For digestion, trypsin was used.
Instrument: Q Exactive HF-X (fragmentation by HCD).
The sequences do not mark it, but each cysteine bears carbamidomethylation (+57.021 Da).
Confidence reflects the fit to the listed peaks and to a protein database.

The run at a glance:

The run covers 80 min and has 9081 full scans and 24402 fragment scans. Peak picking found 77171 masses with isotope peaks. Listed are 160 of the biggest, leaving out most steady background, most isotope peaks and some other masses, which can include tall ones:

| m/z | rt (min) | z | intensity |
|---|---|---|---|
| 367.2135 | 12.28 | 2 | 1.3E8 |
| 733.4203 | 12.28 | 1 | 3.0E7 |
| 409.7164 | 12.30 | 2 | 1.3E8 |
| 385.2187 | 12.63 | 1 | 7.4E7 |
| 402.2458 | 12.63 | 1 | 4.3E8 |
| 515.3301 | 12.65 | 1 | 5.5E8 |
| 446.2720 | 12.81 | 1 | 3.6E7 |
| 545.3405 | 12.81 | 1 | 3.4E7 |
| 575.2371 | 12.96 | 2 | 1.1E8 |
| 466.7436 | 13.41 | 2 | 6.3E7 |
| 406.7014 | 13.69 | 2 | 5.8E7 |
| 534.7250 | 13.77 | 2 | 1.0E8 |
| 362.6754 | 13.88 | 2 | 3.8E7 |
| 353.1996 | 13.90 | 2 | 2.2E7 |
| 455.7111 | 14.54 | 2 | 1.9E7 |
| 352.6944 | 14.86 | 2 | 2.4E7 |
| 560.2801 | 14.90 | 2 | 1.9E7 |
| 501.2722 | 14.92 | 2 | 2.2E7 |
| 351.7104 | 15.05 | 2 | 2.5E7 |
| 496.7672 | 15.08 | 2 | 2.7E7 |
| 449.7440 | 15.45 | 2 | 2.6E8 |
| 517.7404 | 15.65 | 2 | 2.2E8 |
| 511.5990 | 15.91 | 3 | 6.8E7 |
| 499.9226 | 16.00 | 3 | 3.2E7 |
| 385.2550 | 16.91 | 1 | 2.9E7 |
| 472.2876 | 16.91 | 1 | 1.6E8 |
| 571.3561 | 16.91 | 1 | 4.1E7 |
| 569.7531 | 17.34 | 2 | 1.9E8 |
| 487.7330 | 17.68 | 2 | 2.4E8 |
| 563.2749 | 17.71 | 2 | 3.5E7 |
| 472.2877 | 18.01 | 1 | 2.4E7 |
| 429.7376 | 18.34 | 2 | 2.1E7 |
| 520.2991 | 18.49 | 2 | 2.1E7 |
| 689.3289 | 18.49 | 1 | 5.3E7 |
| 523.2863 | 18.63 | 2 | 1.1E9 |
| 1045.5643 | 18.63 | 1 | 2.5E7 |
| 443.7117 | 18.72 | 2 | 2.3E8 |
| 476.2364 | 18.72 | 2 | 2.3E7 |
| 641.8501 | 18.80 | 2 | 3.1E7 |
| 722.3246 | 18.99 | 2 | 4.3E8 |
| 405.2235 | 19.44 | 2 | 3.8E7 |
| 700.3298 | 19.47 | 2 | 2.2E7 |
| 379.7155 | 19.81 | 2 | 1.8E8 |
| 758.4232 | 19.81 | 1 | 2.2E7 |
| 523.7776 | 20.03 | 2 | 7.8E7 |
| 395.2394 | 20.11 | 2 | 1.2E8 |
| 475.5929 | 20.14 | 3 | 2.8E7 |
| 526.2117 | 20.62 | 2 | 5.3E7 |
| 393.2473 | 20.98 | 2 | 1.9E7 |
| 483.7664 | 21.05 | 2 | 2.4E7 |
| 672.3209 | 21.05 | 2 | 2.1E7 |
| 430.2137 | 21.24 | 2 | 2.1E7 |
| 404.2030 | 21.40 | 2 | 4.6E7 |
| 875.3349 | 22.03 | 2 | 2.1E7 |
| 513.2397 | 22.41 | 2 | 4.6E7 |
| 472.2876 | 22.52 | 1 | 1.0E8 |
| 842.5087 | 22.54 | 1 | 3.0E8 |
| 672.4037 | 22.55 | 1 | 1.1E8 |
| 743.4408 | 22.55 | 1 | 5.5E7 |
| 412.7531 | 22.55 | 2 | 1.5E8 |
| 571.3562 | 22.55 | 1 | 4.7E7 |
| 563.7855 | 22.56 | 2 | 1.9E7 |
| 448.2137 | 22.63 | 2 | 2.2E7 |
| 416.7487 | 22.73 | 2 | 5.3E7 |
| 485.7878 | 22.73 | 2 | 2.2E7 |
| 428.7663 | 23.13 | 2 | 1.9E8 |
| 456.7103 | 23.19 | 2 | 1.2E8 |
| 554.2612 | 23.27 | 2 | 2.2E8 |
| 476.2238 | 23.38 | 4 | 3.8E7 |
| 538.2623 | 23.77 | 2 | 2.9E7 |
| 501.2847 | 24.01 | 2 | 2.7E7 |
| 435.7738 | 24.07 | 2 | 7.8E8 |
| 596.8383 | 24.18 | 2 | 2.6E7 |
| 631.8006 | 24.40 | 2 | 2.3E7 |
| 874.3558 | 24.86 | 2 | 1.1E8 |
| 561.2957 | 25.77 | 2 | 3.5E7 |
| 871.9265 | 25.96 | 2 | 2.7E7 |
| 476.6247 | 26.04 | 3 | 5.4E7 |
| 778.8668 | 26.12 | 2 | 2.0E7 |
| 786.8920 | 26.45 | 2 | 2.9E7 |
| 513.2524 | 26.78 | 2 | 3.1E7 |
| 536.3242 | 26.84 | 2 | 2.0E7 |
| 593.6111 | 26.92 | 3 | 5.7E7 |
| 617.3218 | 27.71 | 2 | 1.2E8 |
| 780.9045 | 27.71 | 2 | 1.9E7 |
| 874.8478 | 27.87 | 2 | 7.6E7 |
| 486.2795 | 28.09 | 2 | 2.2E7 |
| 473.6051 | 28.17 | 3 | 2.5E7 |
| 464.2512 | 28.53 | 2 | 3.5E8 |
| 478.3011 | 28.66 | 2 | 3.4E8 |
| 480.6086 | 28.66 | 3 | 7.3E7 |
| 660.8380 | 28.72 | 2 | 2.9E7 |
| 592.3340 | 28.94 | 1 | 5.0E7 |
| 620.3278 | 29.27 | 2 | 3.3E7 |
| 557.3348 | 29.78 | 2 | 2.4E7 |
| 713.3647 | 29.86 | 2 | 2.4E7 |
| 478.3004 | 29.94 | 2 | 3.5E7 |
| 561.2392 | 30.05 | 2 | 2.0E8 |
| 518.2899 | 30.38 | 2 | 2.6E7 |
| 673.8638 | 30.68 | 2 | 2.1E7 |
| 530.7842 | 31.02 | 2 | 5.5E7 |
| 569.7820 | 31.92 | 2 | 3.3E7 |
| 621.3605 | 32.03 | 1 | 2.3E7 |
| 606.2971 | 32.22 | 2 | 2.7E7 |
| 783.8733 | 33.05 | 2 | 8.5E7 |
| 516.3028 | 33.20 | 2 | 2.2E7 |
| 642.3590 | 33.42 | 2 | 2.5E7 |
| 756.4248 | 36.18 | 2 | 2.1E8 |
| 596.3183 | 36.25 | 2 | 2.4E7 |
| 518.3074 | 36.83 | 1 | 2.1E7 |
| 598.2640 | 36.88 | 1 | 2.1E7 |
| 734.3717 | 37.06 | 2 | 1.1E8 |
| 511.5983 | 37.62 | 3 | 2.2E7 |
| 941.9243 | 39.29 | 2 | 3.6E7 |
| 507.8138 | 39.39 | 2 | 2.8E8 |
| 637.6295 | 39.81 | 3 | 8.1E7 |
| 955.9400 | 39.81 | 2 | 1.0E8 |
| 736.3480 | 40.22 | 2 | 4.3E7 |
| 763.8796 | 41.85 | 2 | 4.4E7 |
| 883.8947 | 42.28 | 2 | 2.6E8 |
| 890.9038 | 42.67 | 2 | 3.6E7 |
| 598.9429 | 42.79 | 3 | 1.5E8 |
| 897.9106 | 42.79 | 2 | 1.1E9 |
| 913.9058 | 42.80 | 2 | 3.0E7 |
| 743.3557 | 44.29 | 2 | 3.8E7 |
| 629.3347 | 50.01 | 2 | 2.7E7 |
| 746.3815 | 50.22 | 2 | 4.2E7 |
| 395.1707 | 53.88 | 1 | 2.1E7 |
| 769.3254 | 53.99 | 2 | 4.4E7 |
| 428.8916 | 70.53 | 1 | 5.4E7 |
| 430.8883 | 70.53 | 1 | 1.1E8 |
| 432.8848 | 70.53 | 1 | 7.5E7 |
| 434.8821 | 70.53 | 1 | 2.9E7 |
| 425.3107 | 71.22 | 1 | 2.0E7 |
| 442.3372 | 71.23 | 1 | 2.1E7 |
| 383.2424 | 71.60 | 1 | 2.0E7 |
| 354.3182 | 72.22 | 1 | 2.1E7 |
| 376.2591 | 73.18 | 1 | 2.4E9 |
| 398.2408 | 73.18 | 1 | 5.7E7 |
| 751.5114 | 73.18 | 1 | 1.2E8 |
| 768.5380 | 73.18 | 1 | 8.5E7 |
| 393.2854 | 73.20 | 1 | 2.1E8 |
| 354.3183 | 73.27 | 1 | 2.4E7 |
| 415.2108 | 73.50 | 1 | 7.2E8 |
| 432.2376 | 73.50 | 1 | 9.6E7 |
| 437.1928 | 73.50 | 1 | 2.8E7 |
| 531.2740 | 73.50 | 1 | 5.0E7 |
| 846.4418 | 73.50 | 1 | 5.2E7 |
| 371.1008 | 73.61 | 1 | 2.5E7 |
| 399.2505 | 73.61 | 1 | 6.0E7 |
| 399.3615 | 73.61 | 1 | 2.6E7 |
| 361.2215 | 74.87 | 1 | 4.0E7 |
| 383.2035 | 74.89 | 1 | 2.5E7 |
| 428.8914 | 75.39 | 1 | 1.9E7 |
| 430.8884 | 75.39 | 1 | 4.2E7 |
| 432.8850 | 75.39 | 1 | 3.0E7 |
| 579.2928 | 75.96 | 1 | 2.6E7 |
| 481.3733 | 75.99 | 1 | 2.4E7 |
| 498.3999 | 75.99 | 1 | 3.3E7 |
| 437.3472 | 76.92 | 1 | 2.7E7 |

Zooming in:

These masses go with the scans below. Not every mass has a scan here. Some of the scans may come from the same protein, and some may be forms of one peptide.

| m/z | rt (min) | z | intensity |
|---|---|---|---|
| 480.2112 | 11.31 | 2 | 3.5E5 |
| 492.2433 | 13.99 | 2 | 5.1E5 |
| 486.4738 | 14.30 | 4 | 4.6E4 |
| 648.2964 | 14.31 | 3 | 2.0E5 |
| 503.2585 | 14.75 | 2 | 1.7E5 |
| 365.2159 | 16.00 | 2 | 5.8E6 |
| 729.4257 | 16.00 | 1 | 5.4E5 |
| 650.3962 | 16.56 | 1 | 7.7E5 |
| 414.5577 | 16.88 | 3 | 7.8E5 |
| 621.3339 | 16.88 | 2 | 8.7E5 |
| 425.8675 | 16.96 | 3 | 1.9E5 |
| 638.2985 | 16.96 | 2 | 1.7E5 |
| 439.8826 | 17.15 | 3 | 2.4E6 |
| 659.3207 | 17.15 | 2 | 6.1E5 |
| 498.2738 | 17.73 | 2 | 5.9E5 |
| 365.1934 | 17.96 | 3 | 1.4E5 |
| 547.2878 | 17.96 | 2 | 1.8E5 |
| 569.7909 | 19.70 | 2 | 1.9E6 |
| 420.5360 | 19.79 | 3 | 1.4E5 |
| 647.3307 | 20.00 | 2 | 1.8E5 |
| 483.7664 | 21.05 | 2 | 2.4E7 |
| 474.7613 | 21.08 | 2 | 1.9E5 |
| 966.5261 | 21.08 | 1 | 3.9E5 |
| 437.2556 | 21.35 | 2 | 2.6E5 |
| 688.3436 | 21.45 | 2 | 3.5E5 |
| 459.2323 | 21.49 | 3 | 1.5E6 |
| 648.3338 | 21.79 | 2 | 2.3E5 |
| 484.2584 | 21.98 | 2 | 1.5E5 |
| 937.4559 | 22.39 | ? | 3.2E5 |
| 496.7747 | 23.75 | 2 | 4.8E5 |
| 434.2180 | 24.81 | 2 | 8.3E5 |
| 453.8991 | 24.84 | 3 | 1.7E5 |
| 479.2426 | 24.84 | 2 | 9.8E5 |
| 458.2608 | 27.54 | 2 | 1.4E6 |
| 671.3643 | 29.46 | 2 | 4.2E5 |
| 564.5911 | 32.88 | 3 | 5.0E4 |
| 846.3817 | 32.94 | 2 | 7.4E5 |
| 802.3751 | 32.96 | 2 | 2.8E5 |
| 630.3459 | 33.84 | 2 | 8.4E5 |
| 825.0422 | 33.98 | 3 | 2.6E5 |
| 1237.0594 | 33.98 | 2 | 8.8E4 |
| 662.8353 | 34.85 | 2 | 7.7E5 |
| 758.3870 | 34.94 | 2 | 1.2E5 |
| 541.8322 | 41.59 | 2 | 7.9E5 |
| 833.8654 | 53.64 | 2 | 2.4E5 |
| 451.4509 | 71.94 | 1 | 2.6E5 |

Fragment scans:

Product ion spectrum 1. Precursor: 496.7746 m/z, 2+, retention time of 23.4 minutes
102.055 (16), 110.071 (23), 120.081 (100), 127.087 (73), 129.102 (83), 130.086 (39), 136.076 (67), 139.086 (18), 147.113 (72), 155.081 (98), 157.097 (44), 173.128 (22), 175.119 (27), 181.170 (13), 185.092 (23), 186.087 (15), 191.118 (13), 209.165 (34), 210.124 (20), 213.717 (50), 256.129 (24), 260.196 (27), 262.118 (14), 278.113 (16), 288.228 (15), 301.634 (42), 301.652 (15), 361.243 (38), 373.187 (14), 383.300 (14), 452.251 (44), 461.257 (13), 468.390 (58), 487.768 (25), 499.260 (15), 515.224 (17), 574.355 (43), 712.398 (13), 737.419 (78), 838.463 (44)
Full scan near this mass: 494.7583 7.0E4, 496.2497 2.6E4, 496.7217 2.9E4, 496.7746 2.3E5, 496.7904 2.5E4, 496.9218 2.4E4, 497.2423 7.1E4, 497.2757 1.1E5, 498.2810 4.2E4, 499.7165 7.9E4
Top hit: (+26)-AGTYNVTLK (confidence 0.80); or something else (confidence 0.20)
Explained peaks: b2 at 155.081, y1-H2O at 129.102, y6 at 737.419, a2 at 127.087, y1 at 147.113, imm(Y) at 136.076, y7 at 838.463, y5 at 574.355, y1-NH3 at 130.086, y3 at 361.243, y2 at 260.196, precursor-H2O++ at 487.768, b3 at 256.129, b5-H2O at 515.224, int YN at 278.113

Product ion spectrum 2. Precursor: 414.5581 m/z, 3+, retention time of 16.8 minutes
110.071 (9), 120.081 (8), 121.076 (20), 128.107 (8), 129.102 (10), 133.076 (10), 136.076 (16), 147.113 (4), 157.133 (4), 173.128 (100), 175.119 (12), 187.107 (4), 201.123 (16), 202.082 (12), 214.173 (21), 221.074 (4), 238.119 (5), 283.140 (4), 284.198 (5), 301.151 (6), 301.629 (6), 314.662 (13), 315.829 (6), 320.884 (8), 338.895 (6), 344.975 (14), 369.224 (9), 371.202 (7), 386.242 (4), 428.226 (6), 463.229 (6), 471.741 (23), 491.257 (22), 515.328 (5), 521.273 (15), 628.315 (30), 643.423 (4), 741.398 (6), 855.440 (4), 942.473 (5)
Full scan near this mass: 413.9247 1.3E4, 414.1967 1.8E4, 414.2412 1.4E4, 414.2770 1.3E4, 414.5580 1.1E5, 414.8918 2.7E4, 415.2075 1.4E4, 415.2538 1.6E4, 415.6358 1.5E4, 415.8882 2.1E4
Top hit: SIVSNIHNTTR (confidence 0.99)
Explained peaks: a2 at 173.128, y5 at 628.315, y8++ at 471.741, y4 at 491.257, b2 at 201.123, y9++ at 521.273, y5++ at 314.662, int SN at 202.082, y1 at 175.119, imm(H) at 110.071, y6++ at 371.202, int VSN at 301.151, y6 at 741.398, y7++ at 428.226, y8-NH3++ at 463.229, y8 at 942.473, y7 at 855.440, int VSN-H2O at 283.140, int VS at 187.107

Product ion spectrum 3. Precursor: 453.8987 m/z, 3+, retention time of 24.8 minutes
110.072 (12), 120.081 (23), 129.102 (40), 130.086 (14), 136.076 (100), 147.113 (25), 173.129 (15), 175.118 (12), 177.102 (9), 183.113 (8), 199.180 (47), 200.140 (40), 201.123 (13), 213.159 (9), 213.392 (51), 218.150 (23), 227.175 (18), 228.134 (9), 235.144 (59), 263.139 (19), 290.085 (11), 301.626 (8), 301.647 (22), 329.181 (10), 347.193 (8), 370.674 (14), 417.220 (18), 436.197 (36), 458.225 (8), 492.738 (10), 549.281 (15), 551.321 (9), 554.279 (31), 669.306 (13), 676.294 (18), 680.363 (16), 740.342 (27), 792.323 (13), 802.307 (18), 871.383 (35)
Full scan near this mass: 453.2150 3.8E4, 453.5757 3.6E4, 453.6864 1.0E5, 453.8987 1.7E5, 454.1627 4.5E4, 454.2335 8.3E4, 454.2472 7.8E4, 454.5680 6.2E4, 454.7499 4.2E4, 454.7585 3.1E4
Top hit: YVLIMAN(deam)HGGGAR (confidence 0.99)
Explained peaks: imm(Y) at 136.076, a2 at 235.144, int LI-CO at 199.180, y9++ at 436.197, y9 at 871.383, y6 at 554.279, y8 at 740.342, b2 at 263.139, int LI at 227.175, y5 at 417.220, y11++ at 549.281, y8++ at 370.674, y7 at 669.306, imm(H) at 110.072, y1 at 175.118, y10++ at 492.738, int VL at 213.159

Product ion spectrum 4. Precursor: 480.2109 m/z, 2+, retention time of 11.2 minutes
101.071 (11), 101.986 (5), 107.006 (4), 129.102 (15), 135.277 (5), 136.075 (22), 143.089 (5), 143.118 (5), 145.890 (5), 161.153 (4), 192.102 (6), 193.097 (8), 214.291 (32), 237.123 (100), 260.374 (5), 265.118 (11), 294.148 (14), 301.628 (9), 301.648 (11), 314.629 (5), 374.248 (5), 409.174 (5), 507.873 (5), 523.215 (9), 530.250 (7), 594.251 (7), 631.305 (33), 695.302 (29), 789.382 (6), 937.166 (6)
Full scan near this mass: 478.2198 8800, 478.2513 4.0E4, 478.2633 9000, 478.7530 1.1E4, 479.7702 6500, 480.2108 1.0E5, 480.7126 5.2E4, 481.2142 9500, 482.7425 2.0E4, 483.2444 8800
Top hit: TYTANDM(ox)K (confidence 0.99)
Explained peaks: a2 at 237.123, y6-CH4SO at 631.305, y6 at 695.302, imm(Y) at 136.075, y1-H2O at 129.102, y2 at 294.148, b2 at 265.118, y4 at 523.215, y5 at 594.251, y3 at 409.174

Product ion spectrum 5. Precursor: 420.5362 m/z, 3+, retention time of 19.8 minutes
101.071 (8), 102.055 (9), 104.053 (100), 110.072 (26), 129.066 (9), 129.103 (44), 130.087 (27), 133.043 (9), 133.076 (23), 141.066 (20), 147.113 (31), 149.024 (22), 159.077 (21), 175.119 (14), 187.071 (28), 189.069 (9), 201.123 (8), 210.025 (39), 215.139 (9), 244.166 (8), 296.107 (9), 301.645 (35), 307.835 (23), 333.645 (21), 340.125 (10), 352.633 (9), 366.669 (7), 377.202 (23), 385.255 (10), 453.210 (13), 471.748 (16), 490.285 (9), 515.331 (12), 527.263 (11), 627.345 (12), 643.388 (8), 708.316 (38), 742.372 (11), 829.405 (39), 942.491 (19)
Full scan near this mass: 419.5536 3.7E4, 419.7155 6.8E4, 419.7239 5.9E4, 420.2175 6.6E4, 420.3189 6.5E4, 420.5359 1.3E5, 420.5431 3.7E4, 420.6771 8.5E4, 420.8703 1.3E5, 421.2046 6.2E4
Top hit: MGEISDHLTEK (confidence 0.99)
Explained peaks: imm(M) at 104.053, y1-H2O at 129.103, y7 at 829.405, y1 at 147.113, int GE at 187.071, y1-NH3 at 130.087, imm(H) at 110.072, y3 at 377.202, int GE-CO at 159.077, y8 at 942.491, y8++ at 471.748, int ISDH at 453.210, y5 at 627.345, y9-H2O++ at 527.263, y6 at 742.372, int SDH at 340.125, int LT at 215.139, b2 at 189.069, imm(E) at 102.055, y4 at 490.285, int IS at 201.123

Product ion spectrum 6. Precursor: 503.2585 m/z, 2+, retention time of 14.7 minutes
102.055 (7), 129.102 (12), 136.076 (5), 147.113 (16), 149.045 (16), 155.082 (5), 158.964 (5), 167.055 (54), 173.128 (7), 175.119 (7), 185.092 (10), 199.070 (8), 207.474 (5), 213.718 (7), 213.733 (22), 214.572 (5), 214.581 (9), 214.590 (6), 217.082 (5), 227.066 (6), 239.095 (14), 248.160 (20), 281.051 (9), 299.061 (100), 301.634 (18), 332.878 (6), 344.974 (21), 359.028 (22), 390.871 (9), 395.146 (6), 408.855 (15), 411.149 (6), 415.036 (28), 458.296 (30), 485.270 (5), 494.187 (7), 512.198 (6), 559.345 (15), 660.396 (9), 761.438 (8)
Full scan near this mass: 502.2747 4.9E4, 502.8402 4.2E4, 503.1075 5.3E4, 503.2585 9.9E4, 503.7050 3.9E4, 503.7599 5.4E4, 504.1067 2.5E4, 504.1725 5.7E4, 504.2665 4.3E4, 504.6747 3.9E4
Top hit: EDTTTPITK (confidence 0.99)
Explained peaks: y4 at 458.296, y2 at 248.160, y1 at 147.113, y5 at 559.345, y1-H2O at 129.102, y6 at 660.396, y7 at 761.438, a1 at 102.055, b2-H2O at 227.066, a2 at 217.082

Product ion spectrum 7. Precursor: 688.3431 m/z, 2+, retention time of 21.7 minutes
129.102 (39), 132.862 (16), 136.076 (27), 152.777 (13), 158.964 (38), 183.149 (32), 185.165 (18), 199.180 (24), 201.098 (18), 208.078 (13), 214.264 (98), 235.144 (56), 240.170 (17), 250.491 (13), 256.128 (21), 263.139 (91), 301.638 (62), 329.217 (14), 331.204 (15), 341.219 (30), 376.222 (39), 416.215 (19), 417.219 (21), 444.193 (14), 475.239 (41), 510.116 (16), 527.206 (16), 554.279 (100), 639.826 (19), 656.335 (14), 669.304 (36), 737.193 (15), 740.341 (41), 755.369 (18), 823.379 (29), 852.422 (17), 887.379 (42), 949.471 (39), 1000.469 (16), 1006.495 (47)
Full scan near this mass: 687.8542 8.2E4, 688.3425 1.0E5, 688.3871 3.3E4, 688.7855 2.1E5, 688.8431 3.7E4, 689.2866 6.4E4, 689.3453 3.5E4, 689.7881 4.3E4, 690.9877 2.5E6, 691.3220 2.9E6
Against scan 3, this peptide measures about 16.00 Da heavier. Shared peaks include scan 3's b2, y5, y6, y7 and y8. Moved by the same mass, divided by the ion's charge: scan 3's y9 to 887.379, y9++ to 444.193.
Top hit: YVLIM(ox)AN(deam)HGGGAR (confidence 0.99)
Explained peaks: y6 at 554.279, b2 at 263.139, a2 at 235.144, y9 at 887.379, y8 at 740.341, b3 at 376.222, y7 at 669.304, y9-CH4SO at 823.379, imm(Y) at 136.076, y5 at 417.219, y10 at 1000.469, y9++ at 444.193

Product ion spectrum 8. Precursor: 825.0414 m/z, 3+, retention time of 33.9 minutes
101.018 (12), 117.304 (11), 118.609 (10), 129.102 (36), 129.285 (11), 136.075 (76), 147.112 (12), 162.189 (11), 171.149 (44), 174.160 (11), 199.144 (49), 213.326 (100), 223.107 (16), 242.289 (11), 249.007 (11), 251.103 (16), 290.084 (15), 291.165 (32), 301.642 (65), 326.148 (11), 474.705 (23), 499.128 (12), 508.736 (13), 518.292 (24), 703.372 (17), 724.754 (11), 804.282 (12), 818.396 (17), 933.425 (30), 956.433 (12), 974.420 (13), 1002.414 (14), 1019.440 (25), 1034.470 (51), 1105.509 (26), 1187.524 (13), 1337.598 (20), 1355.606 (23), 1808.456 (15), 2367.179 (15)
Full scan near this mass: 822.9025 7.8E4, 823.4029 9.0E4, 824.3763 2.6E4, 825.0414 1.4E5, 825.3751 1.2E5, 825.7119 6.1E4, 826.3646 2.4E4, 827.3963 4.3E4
Top hit: VVYDENNNAVSYATDDGQNLSGK (confidence 0.99)
Explained peaks: imm(Y) at 136.075, y10 at 1034.470, b2 at 199.144, a2 at 171.149, y1-H2O at 129.102, y3 at 291.165, y9 at 933.425, y11 at 1105.509, b9 at 1019.440, y5 at 518.292, y13 at 1355.606, y13-H2O at 1337.598, y7 at 703.372, y8 at 818.396, int SY-CO at 223.107, int SY at 251.103, b9-NH3 at 1002.414, y22++ at 1187.524, y10-H2O++ at 508.736, y1 at 147.112

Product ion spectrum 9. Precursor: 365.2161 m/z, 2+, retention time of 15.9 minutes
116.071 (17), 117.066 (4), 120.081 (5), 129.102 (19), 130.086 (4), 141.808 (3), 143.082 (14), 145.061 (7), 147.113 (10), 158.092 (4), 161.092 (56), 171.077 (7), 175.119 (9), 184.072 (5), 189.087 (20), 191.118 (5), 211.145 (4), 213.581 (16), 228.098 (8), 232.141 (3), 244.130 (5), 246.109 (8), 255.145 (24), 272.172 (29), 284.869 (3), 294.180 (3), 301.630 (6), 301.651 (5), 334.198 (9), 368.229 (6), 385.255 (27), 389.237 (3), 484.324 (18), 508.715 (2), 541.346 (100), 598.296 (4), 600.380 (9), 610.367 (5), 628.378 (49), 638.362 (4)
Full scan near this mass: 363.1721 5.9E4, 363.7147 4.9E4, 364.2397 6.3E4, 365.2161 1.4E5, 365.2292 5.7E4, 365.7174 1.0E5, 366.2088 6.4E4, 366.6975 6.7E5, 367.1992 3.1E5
Top hit: TSGVLPR (confidence 0.99)
Explained peaks: y5 at 541.346, a2 at 161.092, y6 at 628.378, y2 at 272.172, y3 at 385.255, y2-NH3 at 255.145, b2 at 189.087, y4 at 484.324, y1 at 175.119, b3 at 246.109, b3-H2O at 228.098, int SG at 145.061, b2-H2O at 171.077, y3-NH3 at 368.229, y6-H2O at 610.367, int SGV at 244.130, int SG-CO at 117.066, y1-NH3 at 158.092, int LP at 211.145

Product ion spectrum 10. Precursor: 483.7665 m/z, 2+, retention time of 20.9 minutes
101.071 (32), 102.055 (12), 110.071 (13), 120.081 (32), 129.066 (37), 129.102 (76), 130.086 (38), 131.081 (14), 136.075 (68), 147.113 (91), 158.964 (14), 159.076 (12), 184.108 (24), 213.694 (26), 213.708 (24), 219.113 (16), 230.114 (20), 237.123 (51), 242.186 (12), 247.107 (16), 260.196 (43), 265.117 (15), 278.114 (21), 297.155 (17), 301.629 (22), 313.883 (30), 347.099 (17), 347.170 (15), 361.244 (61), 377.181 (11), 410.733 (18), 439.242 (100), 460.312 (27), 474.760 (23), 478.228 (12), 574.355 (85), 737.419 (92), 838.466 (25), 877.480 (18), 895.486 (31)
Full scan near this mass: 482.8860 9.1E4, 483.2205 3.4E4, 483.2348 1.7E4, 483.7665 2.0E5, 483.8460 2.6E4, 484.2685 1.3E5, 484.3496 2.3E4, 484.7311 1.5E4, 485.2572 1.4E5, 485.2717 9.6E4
Top hit: AGTYNVTLK (confidence 0.99)
Explained peaks: y8-H2O++ at 439.242, y6 at 737.419, y1 at 147.113, y5 at 574.355, y1-H2O at 129.102, imm(Y) at 136.075, y3 at 361.244, int TY-CO at 237.123, y2 at 260.196, y1-NH3 at 130.086, b2 at 129.066, a2 at 101.071, y8 at 895.486, y4 at 460.312, y7 at 838.466, precursor-H2O++ at 474.760, int YN at 278.114, b3 at 230.114, y8-H2O at 877.480, y7-H2O++ at 410.733, int TY-H2O at 247.107, int TY at 265.117, int GT-CO at 131.081, int GT at 159.076, int TYNV at 478.228, y2-H2O at 242.186, int YNV at 377.181

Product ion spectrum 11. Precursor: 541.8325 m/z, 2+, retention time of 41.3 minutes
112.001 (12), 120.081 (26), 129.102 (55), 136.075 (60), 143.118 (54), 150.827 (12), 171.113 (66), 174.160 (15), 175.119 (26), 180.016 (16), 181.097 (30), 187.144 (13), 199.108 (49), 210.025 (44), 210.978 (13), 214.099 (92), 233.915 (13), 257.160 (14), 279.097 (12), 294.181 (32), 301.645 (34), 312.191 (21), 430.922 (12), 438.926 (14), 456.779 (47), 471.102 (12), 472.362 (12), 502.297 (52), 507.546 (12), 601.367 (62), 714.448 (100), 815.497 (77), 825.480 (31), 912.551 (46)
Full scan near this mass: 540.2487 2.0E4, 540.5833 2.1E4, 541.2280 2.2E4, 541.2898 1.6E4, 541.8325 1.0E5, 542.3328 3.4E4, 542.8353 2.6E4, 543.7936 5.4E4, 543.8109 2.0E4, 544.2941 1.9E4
Top hit: GIPTLVEVVR (confidence 0.99)
Explained peaks: y6 at 714.448, y7 at 815.497, b2 at 171.113, y5 at 601.367, a2 at 143.118, y4 at 502.297, int PT at 199.108, y8++ at 456.779, y8 at 912.551, int IPT-H2O at 294.181, int PT-H2O at 181.097, y1 at 175.119, int IPT at 312.191, y2-NH3 at 257.160

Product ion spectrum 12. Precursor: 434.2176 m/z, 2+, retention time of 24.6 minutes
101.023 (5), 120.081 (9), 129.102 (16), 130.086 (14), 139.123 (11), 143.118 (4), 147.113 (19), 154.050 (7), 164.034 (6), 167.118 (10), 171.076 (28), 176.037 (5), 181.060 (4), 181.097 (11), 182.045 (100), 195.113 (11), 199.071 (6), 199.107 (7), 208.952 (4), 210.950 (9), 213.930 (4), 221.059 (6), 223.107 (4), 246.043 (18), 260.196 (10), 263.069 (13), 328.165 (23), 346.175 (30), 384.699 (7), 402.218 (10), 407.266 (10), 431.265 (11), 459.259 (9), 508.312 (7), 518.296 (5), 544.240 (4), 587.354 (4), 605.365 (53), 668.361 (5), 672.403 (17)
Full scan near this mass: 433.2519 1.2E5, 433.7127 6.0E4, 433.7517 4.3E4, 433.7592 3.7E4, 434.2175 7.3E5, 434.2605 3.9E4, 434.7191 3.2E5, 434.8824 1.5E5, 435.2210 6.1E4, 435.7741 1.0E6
Top hit: DM(ox)PTFIK (confidence 0.95)
Explained peaks: y5 at 605.365, int PTF at 346.175, int PTF-H2O at 328.165, y1 at 147.113, y1-H2O at 129.102, y1-NH3 at 130.086, b2 at 263.069, precursor-CH4SO++ at 402.218, y3 at 407.266, y2 at 260.196, int PTFI at 459.259, imm(F) at 120.081, y4 at 508.312, b2-CH4SO at 199.071, y5-H2O at 587.354, b5-CH4SO at 544.240

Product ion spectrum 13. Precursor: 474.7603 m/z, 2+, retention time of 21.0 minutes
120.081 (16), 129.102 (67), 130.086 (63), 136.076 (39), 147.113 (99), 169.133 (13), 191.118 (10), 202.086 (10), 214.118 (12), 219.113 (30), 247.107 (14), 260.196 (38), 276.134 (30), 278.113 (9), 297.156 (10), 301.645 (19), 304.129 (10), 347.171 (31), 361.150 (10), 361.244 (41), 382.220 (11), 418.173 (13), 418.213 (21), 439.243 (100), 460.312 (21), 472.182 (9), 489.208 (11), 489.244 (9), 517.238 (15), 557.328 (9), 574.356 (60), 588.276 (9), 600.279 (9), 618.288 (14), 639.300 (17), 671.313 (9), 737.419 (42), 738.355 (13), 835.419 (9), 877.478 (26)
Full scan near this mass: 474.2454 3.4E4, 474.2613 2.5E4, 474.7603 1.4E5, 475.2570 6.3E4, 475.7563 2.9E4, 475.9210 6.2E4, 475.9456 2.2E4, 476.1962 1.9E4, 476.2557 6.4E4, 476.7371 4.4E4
Compared with scan 10, this peptide measures about 18.01 Da lighter. Recurring here: scan 10's y1, y2, y3, y4, y5 and y6. Moved by the same mass: scan 10's y8 to 877.478.
Top hit: AGT(-h2o)YNVTLK (confidence 0.85); or something else (confidence 0.15)
Explained peaks: y8++ at 439.243, y1 at 147.113, y1-H2O at 129.102, y1-NH3 at 130.086, y5 at 574.356, y6 at 737.419, y3 at 361.244, imm(Y) at 136.076, y2 at 260.196, int T(-h2o)Y-CO at 219.113, y8 at 877.478, y4 at 460.312, int T(-h2o)Y at 247.107, int GT(-h2o)YN at 418.173, int NV at 214.118, b5 at 489.208, int T(-h2o)YN at 361.150, int GT(-h2o)Y at 304.129, b6 at 588.276, y5-NH3 at 557.328, b5-NH3 at 472.182, int YN at 278.113, b7-H2O at 671.313

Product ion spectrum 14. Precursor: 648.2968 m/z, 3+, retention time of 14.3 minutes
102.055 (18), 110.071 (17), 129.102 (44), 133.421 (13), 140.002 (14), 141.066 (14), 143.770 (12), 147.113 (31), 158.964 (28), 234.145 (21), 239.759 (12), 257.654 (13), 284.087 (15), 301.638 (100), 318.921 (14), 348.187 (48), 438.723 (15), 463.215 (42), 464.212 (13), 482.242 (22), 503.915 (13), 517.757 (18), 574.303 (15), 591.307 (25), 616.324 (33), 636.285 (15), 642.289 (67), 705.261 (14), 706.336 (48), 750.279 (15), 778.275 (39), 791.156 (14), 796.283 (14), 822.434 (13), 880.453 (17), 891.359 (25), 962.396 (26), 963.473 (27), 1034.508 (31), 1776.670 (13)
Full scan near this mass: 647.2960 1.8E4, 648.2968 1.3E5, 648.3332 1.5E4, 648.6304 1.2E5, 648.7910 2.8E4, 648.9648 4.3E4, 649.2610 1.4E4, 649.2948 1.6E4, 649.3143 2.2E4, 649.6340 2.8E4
Top hit: EGDDQNHIASGIDKN(deam)NSK (confidence 0.85); or EGDDQNHIASGIDKNN(deam)SK (confidence 0.15)
Explained peaks for the first candidate: precursor-H2O+++ at 642.289, y6 at 706.336, y3 at 348.187, y1-H2O at 129.102, y4 at 463.215, b7-H2O at 778.275, y10 at 1034.508, y1 at 147.113, y9 at 963.473, b9-H2O at 962.396, y5 at 591.307, b8-H2O at 891.359, y9++ at 482.242, y2 at 234.145, a1 at 102.055, y10++ at 517.757, imm(H) at 110.071, y11++ at 574.303, b3-H2O at 284.087, y8++ at 438.723, b7 at 796.283

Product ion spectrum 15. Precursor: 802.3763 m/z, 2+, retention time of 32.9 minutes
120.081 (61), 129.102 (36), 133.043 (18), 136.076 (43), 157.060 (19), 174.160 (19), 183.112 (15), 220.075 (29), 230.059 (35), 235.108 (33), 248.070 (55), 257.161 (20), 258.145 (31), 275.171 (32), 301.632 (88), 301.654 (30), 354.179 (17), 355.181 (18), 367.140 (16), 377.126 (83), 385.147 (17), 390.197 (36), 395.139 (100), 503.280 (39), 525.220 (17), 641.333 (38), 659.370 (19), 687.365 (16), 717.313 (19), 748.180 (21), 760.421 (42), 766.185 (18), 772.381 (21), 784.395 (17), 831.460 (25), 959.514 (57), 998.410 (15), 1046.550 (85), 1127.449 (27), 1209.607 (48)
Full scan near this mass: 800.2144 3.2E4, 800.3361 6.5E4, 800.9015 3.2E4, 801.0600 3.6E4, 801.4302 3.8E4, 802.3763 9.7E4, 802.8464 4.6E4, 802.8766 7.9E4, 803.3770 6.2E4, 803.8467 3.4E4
Top hit: CSFYSGAATGVIDQK (confidence 0.99)
Explained peaks: b3 at 395.139, y11 at 1046.550, b3-H2O at 377.126, imm(F) at 120.081, y10 at 959.514, b2 at 248.070, y12 at 1209.607, imm(Y) at 136.076, y7 at 760.421, y4 at 503.280, y3 at 390.197, y1-H2O at 129.102, b2-H2O at 230.059, int SF at 235.108, y2 at 275.171, y2-NH3 at 258.145, a2 at 220.075, y8 at 831.460, y2-H2O at 257.161, y6 at 659.370, a1 at 133.043, a3 at 367.140

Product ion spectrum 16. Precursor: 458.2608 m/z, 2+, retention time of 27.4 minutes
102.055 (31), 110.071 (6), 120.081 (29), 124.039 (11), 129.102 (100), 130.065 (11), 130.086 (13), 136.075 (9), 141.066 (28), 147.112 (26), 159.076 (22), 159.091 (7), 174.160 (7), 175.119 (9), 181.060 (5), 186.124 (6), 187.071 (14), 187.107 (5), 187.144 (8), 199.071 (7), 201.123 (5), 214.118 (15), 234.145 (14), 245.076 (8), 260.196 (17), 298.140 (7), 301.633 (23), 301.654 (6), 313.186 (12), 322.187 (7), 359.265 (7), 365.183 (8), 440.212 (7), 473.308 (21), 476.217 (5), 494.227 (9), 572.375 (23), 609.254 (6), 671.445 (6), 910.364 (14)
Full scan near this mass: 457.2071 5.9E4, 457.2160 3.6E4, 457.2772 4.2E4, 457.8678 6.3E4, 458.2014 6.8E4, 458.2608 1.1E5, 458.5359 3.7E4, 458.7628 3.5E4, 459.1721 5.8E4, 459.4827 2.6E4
Top hit: EDVVNVLK (confidence 0.50); or EDVVNIVK (confidence 0.45)
Explained peaks for the first candidate: y1-H2O at 129.102, a1 at 102.055, y1 at 147.112, y5 at 572.375, y4 at 473.308, y2 at 260.196, y1-NH3 at 130.086, int VVN at 313.186, b2 at 245.076, y3 at 359.265, y6 at 671.445

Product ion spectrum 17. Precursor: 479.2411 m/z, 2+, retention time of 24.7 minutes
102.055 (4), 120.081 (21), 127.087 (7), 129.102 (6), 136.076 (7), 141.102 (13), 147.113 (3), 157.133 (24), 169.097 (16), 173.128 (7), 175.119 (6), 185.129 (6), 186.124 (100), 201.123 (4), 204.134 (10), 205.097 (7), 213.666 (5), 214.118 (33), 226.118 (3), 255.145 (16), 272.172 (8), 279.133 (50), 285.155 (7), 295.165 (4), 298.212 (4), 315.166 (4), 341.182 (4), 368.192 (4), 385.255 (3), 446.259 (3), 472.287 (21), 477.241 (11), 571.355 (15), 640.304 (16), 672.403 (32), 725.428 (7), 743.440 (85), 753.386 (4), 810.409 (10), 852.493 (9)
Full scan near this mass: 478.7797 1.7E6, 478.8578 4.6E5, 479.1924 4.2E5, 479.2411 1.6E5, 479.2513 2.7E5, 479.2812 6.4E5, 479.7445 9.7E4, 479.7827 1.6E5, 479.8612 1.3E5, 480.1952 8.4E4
Top hit: FGLYSTNR (confidence 0.85); or something else (confidence 0.15)
Explained peaks: imm(F) at 120.081, y5 at 640.304, y4 at 477.241, y7 at 810.409, b2 at 205.097, imm(Y) at 136.076, y1 at 175.119, y6 at 753.386, y6-H2O++ at 368.192

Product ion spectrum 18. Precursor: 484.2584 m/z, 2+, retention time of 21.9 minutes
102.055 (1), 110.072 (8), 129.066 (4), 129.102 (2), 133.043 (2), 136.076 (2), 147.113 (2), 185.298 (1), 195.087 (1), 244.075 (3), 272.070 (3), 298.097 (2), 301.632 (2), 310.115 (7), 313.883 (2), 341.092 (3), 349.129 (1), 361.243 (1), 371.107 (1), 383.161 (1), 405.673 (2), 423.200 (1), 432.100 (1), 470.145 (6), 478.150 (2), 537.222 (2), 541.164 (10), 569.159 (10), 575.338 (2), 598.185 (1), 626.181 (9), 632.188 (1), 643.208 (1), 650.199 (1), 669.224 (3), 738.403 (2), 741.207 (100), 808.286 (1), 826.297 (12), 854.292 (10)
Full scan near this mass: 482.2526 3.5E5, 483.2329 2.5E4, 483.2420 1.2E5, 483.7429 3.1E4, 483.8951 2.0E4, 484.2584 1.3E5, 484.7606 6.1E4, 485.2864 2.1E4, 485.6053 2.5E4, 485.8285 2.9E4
Compared with scan 10, the neutral mass is about 0.98 Da heavier. Recurring here: scan 10's b2, y1 and y3. Moved by the same mass: scan 10's y5 to 575.338, y6 to 738.403.
Top hit: AGTYN(deam)VTLK (confidence 0.80); or something else (confidence 0.20)
Explained peaks: b2 at 129.066, y5 at 575.338, y1-H2O at 129.102, y6 at 738.403, y1 at 147.113, imm(Y) at 136.076, y3 at 361.243

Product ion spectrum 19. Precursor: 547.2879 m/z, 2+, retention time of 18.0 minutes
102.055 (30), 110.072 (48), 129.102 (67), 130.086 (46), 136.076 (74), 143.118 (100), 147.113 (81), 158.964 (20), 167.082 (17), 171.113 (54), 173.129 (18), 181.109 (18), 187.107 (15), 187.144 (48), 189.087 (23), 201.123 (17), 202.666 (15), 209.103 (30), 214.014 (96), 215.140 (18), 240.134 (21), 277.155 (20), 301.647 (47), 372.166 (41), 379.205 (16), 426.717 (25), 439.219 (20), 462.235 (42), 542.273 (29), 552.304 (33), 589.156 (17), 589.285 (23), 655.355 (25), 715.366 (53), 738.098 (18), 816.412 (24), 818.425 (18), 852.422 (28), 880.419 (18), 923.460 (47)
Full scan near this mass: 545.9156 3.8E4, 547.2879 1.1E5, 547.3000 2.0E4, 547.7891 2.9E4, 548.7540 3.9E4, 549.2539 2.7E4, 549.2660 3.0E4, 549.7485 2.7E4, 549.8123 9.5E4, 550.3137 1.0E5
Top hit: AVAHYLYEK (confidence 0.99)
Explained peaks: a2 at 143.118, y1 at 147.113, imm(Y) at 136.076, y1-H2O at 129.102, b2 at 171.113, y5 at 715.366, imm(H) at 110.072, y7 at 923.460, y1-NH3 at 130.086, y7++ at 462.235, int AHY at 372.166, y4 at 552.304, imm(E) at 102.055, int AH at 209.103, b5 at 542.273, y6 at 852.422, y6++ at 426.717, b6 at 655.355, int YL at 277.155, y3 at 439.219, int AH-CO at 181.109, b7 at 818.425, b4 at 379.205

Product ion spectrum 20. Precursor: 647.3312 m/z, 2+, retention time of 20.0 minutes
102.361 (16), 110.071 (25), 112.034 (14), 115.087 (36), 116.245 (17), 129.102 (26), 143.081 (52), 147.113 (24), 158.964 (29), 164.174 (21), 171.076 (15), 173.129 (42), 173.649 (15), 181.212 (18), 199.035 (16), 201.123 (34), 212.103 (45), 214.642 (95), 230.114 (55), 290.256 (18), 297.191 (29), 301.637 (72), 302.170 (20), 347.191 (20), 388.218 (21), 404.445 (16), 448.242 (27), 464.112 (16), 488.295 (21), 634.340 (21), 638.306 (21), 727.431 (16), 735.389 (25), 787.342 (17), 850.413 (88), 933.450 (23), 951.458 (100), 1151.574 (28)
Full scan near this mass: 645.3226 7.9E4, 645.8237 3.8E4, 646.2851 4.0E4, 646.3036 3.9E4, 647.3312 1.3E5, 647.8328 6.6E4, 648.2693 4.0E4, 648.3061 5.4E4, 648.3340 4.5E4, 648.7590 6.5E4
Top hit: AASLTN(deam)TSVTAEK (confidence 0.99)
Explained peaks: y9 at 951.458, y8 at 850.413, b3 at 230.114, b2 at 143.081, b3-H2O at 212.103, int SL-CO at 173.129, a2 at 115.087, int SL at 201.123, y11 at 1151.574, y4 at 448.242, y1-H2O at 129.102, y7 at 735.389, y1 at 147.113, y9-H2O at 933.450, y6 at 634.340, y3 at 347.191, int SLT at 302.170

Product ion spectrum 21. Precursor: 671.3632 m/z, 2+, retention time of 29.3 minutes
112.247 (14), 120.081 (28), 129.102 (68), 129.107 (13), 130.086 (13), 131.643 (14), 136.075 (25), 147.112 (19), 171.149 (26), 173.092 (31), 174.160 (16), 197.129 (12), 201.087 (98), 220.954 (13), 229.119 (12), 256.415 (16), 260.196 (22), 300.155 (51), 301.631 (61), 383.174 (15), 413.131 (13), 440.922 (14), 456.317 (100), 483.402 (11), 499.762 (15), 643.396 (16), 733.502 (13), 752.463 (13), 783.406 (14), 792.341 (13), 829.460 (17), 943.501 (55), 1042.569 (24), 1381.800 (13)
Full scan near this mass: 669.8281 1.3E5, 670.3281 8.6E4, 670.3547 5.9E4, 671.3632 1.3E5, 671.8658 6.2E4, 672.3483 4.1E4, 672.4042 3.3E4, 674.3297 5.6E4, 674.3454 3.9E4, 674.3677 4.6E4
Top hit: AEVVNNCVPVLK (confidence 0.99)
Explained peaks: y4 at 456.317, b2 at 201.087, y1-H2O at 129.102, y8 at 943.501, b3 at 300.155, a2 at 173.092, y9 at 1042.569, y2 at 260.196, y1 at 147.112, y7 at 829.460, y1-NH3 at 130.086, int VP at 197.129, int EV at 229.119

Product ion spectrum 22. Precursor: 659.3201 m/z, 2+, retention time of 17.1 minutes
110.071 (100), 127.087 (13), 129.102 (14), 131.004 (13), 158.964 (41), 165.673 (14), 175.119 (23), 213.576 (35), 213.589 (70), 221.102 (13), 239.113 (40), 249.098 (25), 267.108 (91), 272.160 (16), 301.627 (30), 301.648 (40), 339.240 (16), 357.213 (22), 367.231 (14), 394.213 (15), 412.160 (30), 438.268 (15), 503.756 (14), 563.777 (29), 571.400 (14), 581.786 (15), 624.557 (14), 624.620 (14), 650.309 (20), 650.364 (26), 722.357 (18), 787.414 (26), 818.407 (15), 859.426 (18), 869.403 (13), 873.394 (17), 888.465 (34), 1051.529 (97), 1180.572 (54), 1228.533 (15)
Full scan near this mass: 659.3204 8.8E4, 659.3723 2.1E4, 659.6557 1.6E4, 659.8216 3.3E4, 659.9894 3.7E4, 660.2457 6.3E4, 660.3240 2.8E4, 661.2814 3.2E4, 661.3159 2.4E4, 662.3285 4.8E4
Top hit: HEYTHYLQAR (confidence 0.99)
Explained peaks: imm(H) at 110.071, y8 at 1051.529, b2 at 267.108, y9 at 1180.572, a2 at 239.113, y7 at 888.465, b3-H2O at 412.160, y6 at 787.414, y5 at 650.364, b2-H2O at 249.098, y1 at 175.119, precursor-H2O++ at 650.309, y9-H2O++ at 581.786, y6++ at 394.213

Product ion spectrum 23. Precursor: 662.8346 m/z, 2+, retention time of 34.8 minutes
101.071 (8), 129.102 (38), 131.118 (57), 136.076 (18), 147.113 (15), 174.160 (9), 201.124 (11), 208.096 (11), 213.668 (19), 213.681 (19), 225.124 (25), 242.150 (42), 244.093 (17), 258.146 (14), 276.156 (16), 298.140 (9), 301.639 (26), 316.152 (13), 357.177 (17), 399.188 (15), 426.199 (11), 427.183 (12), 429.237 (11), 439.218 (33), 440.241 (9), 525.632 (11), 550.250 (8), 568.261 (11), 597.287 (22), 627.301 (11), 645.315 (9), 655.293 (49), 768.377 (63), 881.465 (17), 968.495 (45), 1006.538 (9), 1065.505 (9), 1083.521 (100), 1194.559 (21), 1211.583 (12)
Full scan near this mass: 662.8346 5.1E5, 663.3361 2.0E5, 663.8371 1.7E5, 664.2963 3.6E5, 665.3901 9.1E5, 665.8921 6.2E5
Top hit: IQDSILSEYEK (confidence 0.99)
Explained peaks: y9 at 1083.521, y6 at 768.377, y5 at 655.293, y8 at 968.495, b2 at 242.150, y1-H2O at 129.102, y3 at 439.218, b2-NH3 at 225.124, y10-H2O++ at 597.287, y10-NH3 at 1194.559, imm(Y) at 136.076, int QD at 244.093, y7 at 881.465, b3 at 357.177, y2 at 276.156, y1 at 147.113, y2-H2O at 258.146, int DSI at 316.152, y10 at 1211.583, b4-NH3 at 427.183, b4-H2O at 426.199, int DSIL at 429.237, y4 at 568.261, int SI at 201.124, y9-H2O at 1065.505, int DSI-H2O at 298.140, y4-H2O at 550.250, imm(Q) at 101.071

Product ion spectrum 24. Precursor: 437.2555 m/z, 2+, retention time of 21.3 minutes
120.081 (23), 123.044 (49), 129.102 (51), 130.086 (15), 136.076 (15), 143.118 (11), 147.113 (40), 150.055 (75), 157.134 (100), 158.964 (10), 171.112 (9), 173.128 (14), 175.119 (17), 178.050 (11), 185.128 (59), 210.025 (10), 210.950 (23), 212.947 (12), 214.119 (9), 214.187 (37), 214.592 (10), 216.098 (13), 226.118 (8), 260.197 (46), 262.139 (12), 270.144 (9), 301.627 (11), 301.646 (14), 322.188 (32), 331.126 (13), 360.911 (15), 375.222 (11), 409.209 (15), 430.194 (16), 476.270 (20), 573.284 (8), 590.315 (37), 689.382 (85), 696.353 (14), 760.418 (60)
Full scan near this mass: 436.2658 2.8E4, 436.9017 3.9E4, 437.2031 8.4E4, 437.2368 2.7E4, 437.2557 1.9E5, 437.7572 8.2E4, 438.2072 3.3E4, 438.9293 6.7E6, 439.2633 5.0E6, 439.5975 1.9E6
Top hit: LAVNTDLK (confidence 0.99)
Explained peaks: a2 at 157.134, y6 at 689.382, y7 at 760.418, b2 at 185.128, y1-H2O at 129.102, y2 at 260.197, y1 at 147.113, y5 at 590.315, y4 at 476.270, int VNTD at 430.194, y1-NH3 at 130.086, int NT at 216.098, int NTD at 331.126, y3 at 375.222, int AV-CO at 143.118, int AV at 171.112, int VN at 214.119, y5-NH3 at 573.284

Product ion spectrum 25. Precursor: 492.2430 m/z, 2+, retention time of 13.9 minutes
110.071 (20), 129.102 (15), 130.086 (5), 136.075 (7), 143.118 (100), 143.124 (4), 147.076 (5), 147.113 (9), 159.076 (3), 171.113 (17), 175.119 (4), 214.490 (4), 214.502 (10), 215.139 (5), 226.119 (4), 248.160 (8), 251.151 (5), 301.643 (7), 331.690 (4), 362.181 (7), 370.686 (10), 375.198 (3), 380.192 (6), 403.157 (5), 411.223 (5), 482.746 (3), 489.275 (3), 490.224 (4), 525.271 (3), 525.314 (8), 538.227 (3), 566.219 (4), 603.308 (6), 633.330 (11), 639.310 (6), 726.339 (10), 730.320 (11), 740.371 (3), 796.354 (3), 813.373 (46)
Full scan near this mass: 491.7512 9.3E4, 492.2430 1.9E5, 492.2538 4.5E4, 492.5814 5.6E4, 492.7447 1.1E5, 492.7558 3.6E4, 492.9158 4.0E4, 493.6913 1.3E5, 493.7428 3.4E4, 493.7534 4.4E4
Top hit: GISSNNYTK (confidence 0.99)
Explained peaks: a2 at 143.118, y7 at 813.373, b2 at 171.113, y1-H2O at 129.102, y6 at 726.339, y1 at 147.113, y2 at 248.160, imm(Y) at 136.075, y5 at 639.310, int SSNN at 403.157, y1-NH3 at 130.086, y3 at 411.223, y4 at 525.271

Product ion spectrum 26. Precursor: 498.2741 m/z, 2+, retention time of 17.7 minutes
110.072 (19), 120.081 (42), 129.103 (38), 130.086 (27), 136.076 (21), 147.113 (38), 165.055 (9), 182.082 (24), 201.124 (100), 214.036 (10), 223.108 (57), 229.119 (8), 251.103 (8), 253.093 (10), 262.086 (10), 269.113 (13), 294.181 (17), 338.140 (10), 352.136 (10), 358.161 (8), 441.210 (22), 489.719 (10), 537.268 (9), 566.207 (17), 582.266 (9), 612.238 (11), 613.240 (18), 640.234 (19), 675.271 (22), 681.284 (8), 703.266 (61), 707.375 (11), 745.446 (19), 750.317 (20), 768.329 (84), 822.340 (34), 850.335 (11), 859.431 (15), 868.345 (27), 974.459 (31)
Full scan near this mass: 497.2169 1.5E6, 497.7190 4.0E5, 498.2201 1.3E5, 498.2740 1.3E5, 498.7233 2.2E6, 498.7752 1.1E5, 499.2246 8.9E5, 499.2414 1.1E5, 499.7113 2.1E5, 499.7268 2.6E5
Top hit: no peptide assigned

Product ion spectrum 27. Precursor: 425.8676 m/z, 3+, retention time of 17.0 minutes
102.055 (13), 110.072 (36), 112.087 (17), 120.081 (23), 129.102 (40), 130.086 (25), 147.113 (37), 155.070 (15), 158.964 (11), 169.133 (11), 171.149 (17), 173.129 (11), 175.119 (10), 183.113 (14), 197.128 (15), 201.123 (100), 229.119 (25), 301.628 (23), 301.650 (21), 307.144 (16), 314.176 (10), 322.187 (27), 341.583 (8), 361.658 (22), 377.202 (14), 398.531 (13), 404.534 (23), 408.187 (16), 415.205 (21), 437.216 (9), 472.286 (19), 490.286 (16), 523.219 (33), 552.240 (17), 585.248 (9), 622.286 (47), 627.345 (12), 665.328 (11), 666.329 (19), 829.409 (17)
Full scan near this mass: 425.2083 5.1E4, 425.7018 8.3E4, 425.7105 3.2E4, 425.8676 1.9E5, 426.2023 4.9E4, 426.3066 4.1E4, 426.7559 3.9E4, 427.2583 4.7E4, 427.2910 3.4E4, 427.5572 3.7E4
Against scan 5, the neutral mass is about 15.99 Da heavier. The peaks in common include that scan's y1, y3, y4, y5 and y7.
Top hit: M(ox)GEISDHLTEK (confidence 0.99)
Explained peaks: y1-H2O at 129.102, y1 at 147.113, imm(H) at 110.072, y1-NH3 at 130.086, precursor-CH4SO+++ at 404.534, y7++ at 415.205, y7 at 829.409, y4 at 490.286, y3 at 377.202, imm(E) at 102.055, y5 at 627.345, y5++ at 314.176, b6-CH4SO at 585.248

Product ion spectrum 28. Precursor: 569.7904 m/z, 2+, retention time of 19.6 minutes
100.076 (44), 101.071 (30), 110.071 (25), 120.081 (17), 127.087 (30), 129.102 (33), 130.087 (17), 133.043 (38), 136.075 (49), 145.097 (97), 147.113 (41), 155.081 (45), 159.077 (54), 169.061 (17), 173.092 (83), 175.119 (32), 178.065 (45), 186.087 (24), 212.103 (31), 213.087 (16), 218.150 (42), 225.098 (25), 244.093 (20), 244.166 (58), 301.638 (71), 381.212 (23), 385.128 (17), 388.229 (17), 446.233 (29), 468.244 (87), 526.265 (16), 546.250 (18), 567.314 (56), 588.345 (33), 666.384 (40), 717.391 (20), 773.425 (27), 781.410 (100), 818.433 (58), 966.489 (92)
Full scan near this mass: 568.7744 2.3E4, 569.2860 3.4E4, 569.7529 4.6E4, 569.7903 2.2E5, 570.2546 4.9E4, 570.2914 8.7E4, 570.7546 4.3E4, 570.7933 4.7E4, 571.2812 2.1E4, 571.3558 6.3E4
Top hit: ATGQDVVSYAK (confidence 0.99)
Explained peaks: y7 at 781.410, a2 at 145.097, y9 at 966.489, y4 at 468.244, b2 at 173.092, y5 at 567.314, int TG at 159.077, imm(Y) at 136.075, b2-H2O at 155.081, y2 at 218.150, y1 at 147.113, y6 at 666.384, y1-H2O at 129.102, b3-H2O at 212.103, imm(Q) at 101.071, y8-H2O++ at 446.233, int GQ at 186.087, y3 at 381.212, int QD at 244.093, y1-NH3 at 130.087

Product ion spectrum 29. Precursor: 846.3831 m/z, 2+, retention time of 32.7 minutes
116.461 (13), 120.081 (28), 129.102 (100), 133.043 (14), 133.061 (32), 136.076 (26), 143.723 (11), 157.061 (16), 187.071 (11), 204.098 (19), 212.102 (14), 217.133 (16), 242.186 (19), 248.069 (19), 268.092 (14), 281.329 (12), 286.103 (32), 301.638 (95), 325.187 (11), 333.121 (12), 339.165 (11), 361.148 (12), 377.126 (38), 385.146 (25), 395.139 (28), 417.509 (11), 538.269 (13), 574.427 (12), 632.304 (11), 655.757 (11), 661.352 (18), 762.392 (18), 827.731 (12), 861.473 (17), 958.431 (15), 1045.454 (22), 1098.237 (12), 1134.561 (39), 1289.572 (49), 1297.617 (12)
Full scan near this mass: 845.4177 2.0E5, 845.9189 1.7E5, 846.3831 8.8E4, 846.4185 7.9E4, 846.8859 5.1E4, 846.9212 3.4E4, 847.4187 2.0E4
Top hit: CSFYSGEVTGTIDQK (confidence 0.90)
Explained peaks: y1-H2O at 129.102, y11 at 1134.561, b3-H2O at 377.126, b3 at 395.139, imm(F) at 120.081, imm(Y) at 136.076, b2 at 248.069, y6 at 661.352, y7 at 762.392, y8 at 861.473, a1 at 133.043, y12 at 1297.617

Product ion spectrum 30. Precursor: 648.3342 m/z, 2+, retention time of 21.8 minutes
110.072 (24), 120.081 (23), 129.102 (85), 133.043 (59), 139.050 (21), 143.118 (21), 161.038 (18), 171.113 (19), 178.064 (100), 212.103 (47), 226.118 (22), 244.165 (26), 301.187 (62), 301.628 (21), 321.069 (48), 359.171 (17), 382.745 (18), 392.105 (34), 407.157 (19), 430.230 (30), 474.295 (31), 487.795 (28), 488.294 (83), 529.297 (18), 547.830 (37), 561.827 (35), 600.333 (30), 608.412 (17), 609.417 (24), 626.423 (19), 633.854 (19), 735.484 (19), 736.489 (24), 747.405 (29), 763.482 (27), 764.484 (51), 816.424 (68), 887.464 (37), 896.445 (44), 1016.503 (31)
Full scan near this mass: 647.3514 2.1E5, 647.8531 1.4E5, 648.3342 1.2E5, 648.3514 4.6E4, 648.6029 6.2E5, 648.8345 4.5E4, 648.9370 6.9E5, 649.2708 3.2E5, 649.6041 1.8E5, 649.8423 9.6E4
Top hit: AVTQSTAGLEYR (confidence 0.40); or something else (confidence 0.60)
Explained peaks: y8 at 896.445, a3 at 244.165, a2 at 143.118, b2 at 171.113

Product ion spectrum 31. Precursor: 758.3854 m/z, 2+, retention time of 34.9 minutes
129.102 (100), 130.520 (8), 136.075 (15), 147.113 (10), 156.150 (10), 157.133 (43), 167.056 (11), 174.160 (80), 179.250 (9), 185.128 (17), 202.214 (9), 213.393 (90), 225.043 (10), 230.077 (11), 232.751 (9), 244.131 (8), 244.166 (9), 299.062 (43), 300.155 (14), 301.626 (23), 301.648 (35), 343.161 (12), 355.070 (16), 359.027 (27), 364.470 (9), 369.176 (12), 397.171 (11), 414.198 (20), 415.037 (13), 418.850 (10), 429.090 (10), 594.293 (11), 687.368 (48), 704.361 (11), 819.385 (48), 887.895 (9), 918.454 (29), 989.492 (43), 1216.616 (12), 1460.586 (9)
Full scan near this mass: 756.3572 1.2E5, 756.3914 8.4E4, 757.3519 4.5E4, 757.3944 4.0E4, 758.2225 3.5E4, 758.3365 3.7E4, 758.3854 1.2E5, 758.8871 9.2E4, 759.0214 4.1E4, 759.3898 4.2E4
Top hit: AIDNLAVN(deam)LSNENK (confidence 0.90); or AIDNLAVNLSN(deam)ENK (confidence 0.05)
Explained peaks for the first candidate: y1-H2O at 129.102, y7 at 819.385, y9 at 989.492, a2 at 157.133, y8 at 918.454, b4 at 414.198, b2 at 185.128, b3 at 300.155, int IDN at 343.161, y11 at 1216.616, b4-NH3 at 397.171, y6 at 704.361, y1 at 147.113, y2-NH3 at 244.131

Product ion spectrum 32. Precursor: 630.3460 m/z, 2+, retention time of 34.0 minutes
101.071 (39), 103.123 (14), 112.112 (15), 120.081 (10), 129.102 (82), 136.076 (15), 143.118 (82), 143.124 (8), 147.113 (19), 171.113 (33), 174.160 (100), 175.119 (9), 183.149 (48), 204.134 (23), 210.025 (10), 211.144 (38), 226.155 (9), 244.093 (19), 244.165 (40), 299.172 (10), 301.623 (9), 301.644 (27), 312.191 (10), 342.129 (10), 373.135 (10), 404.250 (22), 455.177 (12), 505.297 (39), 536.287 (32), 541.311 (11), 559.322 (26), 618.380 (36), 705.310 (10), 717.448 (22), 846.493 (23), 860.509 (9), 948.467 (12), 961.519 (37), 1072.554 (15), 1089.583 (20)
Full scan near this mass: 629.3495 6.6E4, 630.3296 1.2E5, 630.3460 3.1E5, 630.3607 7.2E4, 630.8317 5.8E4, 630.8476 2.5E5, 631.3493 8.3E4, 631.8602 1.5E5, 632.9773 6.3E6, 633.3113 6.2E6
Top hit: AVQDEVITSLGK (confidence 0.99)
Explained peaks: a2 at 143.118, y1-H2O at 129.102, y5 at 505.297, imm(Q) at 101.071, y9 at 961.519, y6 at 618.380, b2 at 171.113, y10-H2O++ at 536.287, y2 at 204.134, y8 at 846.493, y7 at 717.448, y4 at 404.250, y10 at 1089.583, y1 at 147.113, int QD at 244.093, y10-NH3 at 1072.554, int QDE at 373.135, b3 at 299.172

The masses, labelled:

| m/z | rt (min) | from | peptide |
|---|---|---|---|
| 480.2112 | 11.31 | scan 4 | TYTANDM(ox)K |
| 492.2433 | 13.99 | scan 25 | GISSNNYTK |
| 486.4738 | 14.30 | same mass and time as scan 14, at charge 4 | EGDDQNHIASGIDKN(deam)NSK (site uncertain) |
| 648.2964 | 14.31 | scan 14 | EGDDQNHIASGIDKN(deam)NSK (site uncertain) |
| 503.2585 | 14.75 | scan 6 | EDTTTPITK |
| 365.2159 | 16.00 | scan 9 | TSGVLPR |
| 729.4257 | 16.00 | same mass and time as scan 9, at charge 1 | TSGVLPR |
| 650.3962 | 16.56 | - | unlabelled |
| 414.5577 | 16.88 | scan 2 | SIVSNIHNTTR |
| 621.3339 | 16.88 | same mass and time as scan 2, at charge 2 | SIVSNIHNTTR |
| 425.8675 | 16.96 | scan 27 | M(ox)GEISDHLTEK |
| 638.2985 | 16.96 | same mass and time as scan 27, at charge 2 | M(ox)GEISDHLTEK |
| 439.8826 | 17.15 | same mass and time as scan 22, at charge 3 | HEYTHYLQAR |
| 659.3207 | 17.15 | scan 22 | HEYTHYLQAR |
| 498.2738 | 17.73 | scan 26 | unlabelled |
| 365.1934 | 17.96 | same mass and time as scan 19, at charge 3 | AVAHYLYEK |
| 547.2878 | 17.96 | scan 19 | AVAHYLYEK |
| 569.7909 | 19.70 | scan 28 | ATGQDVVSYAK |
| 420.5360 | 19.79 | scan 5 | MGEISDHLTEK |
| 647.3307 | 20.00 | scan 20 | AASLTN(deam)TSVTAEK |
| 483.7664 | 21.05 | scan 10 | AGTYNVTLK |
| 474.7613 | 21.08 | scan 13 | AGT(-h2o)YNVTLK |
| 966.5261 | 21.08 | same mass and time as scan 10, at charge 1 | AGTYNVTLK |
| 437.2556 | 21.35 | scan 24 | LAVNTDLK |
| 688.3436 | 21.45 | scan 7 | YVLIM(ox)AN(deam)HGGGAR |
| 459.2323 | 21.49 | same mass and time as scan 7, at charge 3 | YVLIM(ox)AN(deam)HGGGAR |
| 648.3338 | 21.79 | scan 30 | AVTQSTAGLEYR (only a guess) |
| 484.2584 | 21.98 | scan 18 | AGTYN(deam)VTLK (uncertain) |
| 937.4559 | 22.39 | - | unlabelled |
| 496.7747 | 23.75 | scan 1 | (+26)-AGTYNVTLK (uncertain) |
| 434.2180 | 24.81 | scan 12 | DM(ox)PTFIK |
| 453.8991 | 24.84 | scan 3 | YVLIMAN(deam)HGGGAR |
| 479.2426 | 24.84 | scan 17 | FGLYSTNR |
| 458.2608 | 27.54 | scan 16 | EDVVNVLK (only a guess) |
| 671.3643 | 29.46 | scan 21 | AEVVNNCVPVLK |
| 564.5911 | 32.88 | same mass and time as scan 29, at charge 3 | CSFYSGEVTGTIDQK |
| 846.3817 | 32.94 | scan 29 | CSFYSGEVTGTIDQK |
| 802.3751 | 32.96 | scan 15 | CSFYSGAATGVIDQK |
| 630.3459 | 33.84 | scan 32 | AVQDEVITSLGK |
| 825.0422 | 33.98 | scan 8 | VVYDENNNAVSYATDDGQNLSGK |
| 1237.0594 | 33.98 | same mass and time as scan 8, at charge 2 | VVYDENNNAVSYATDDGQNLSGK |
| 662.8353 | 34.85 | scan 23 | IQDSILSEYEK |
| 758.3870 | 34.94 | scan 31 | AIDNLAVN(deam)LSNENK (site uncertain) |
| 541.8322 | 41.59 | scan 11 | GIPTLVEVVR |
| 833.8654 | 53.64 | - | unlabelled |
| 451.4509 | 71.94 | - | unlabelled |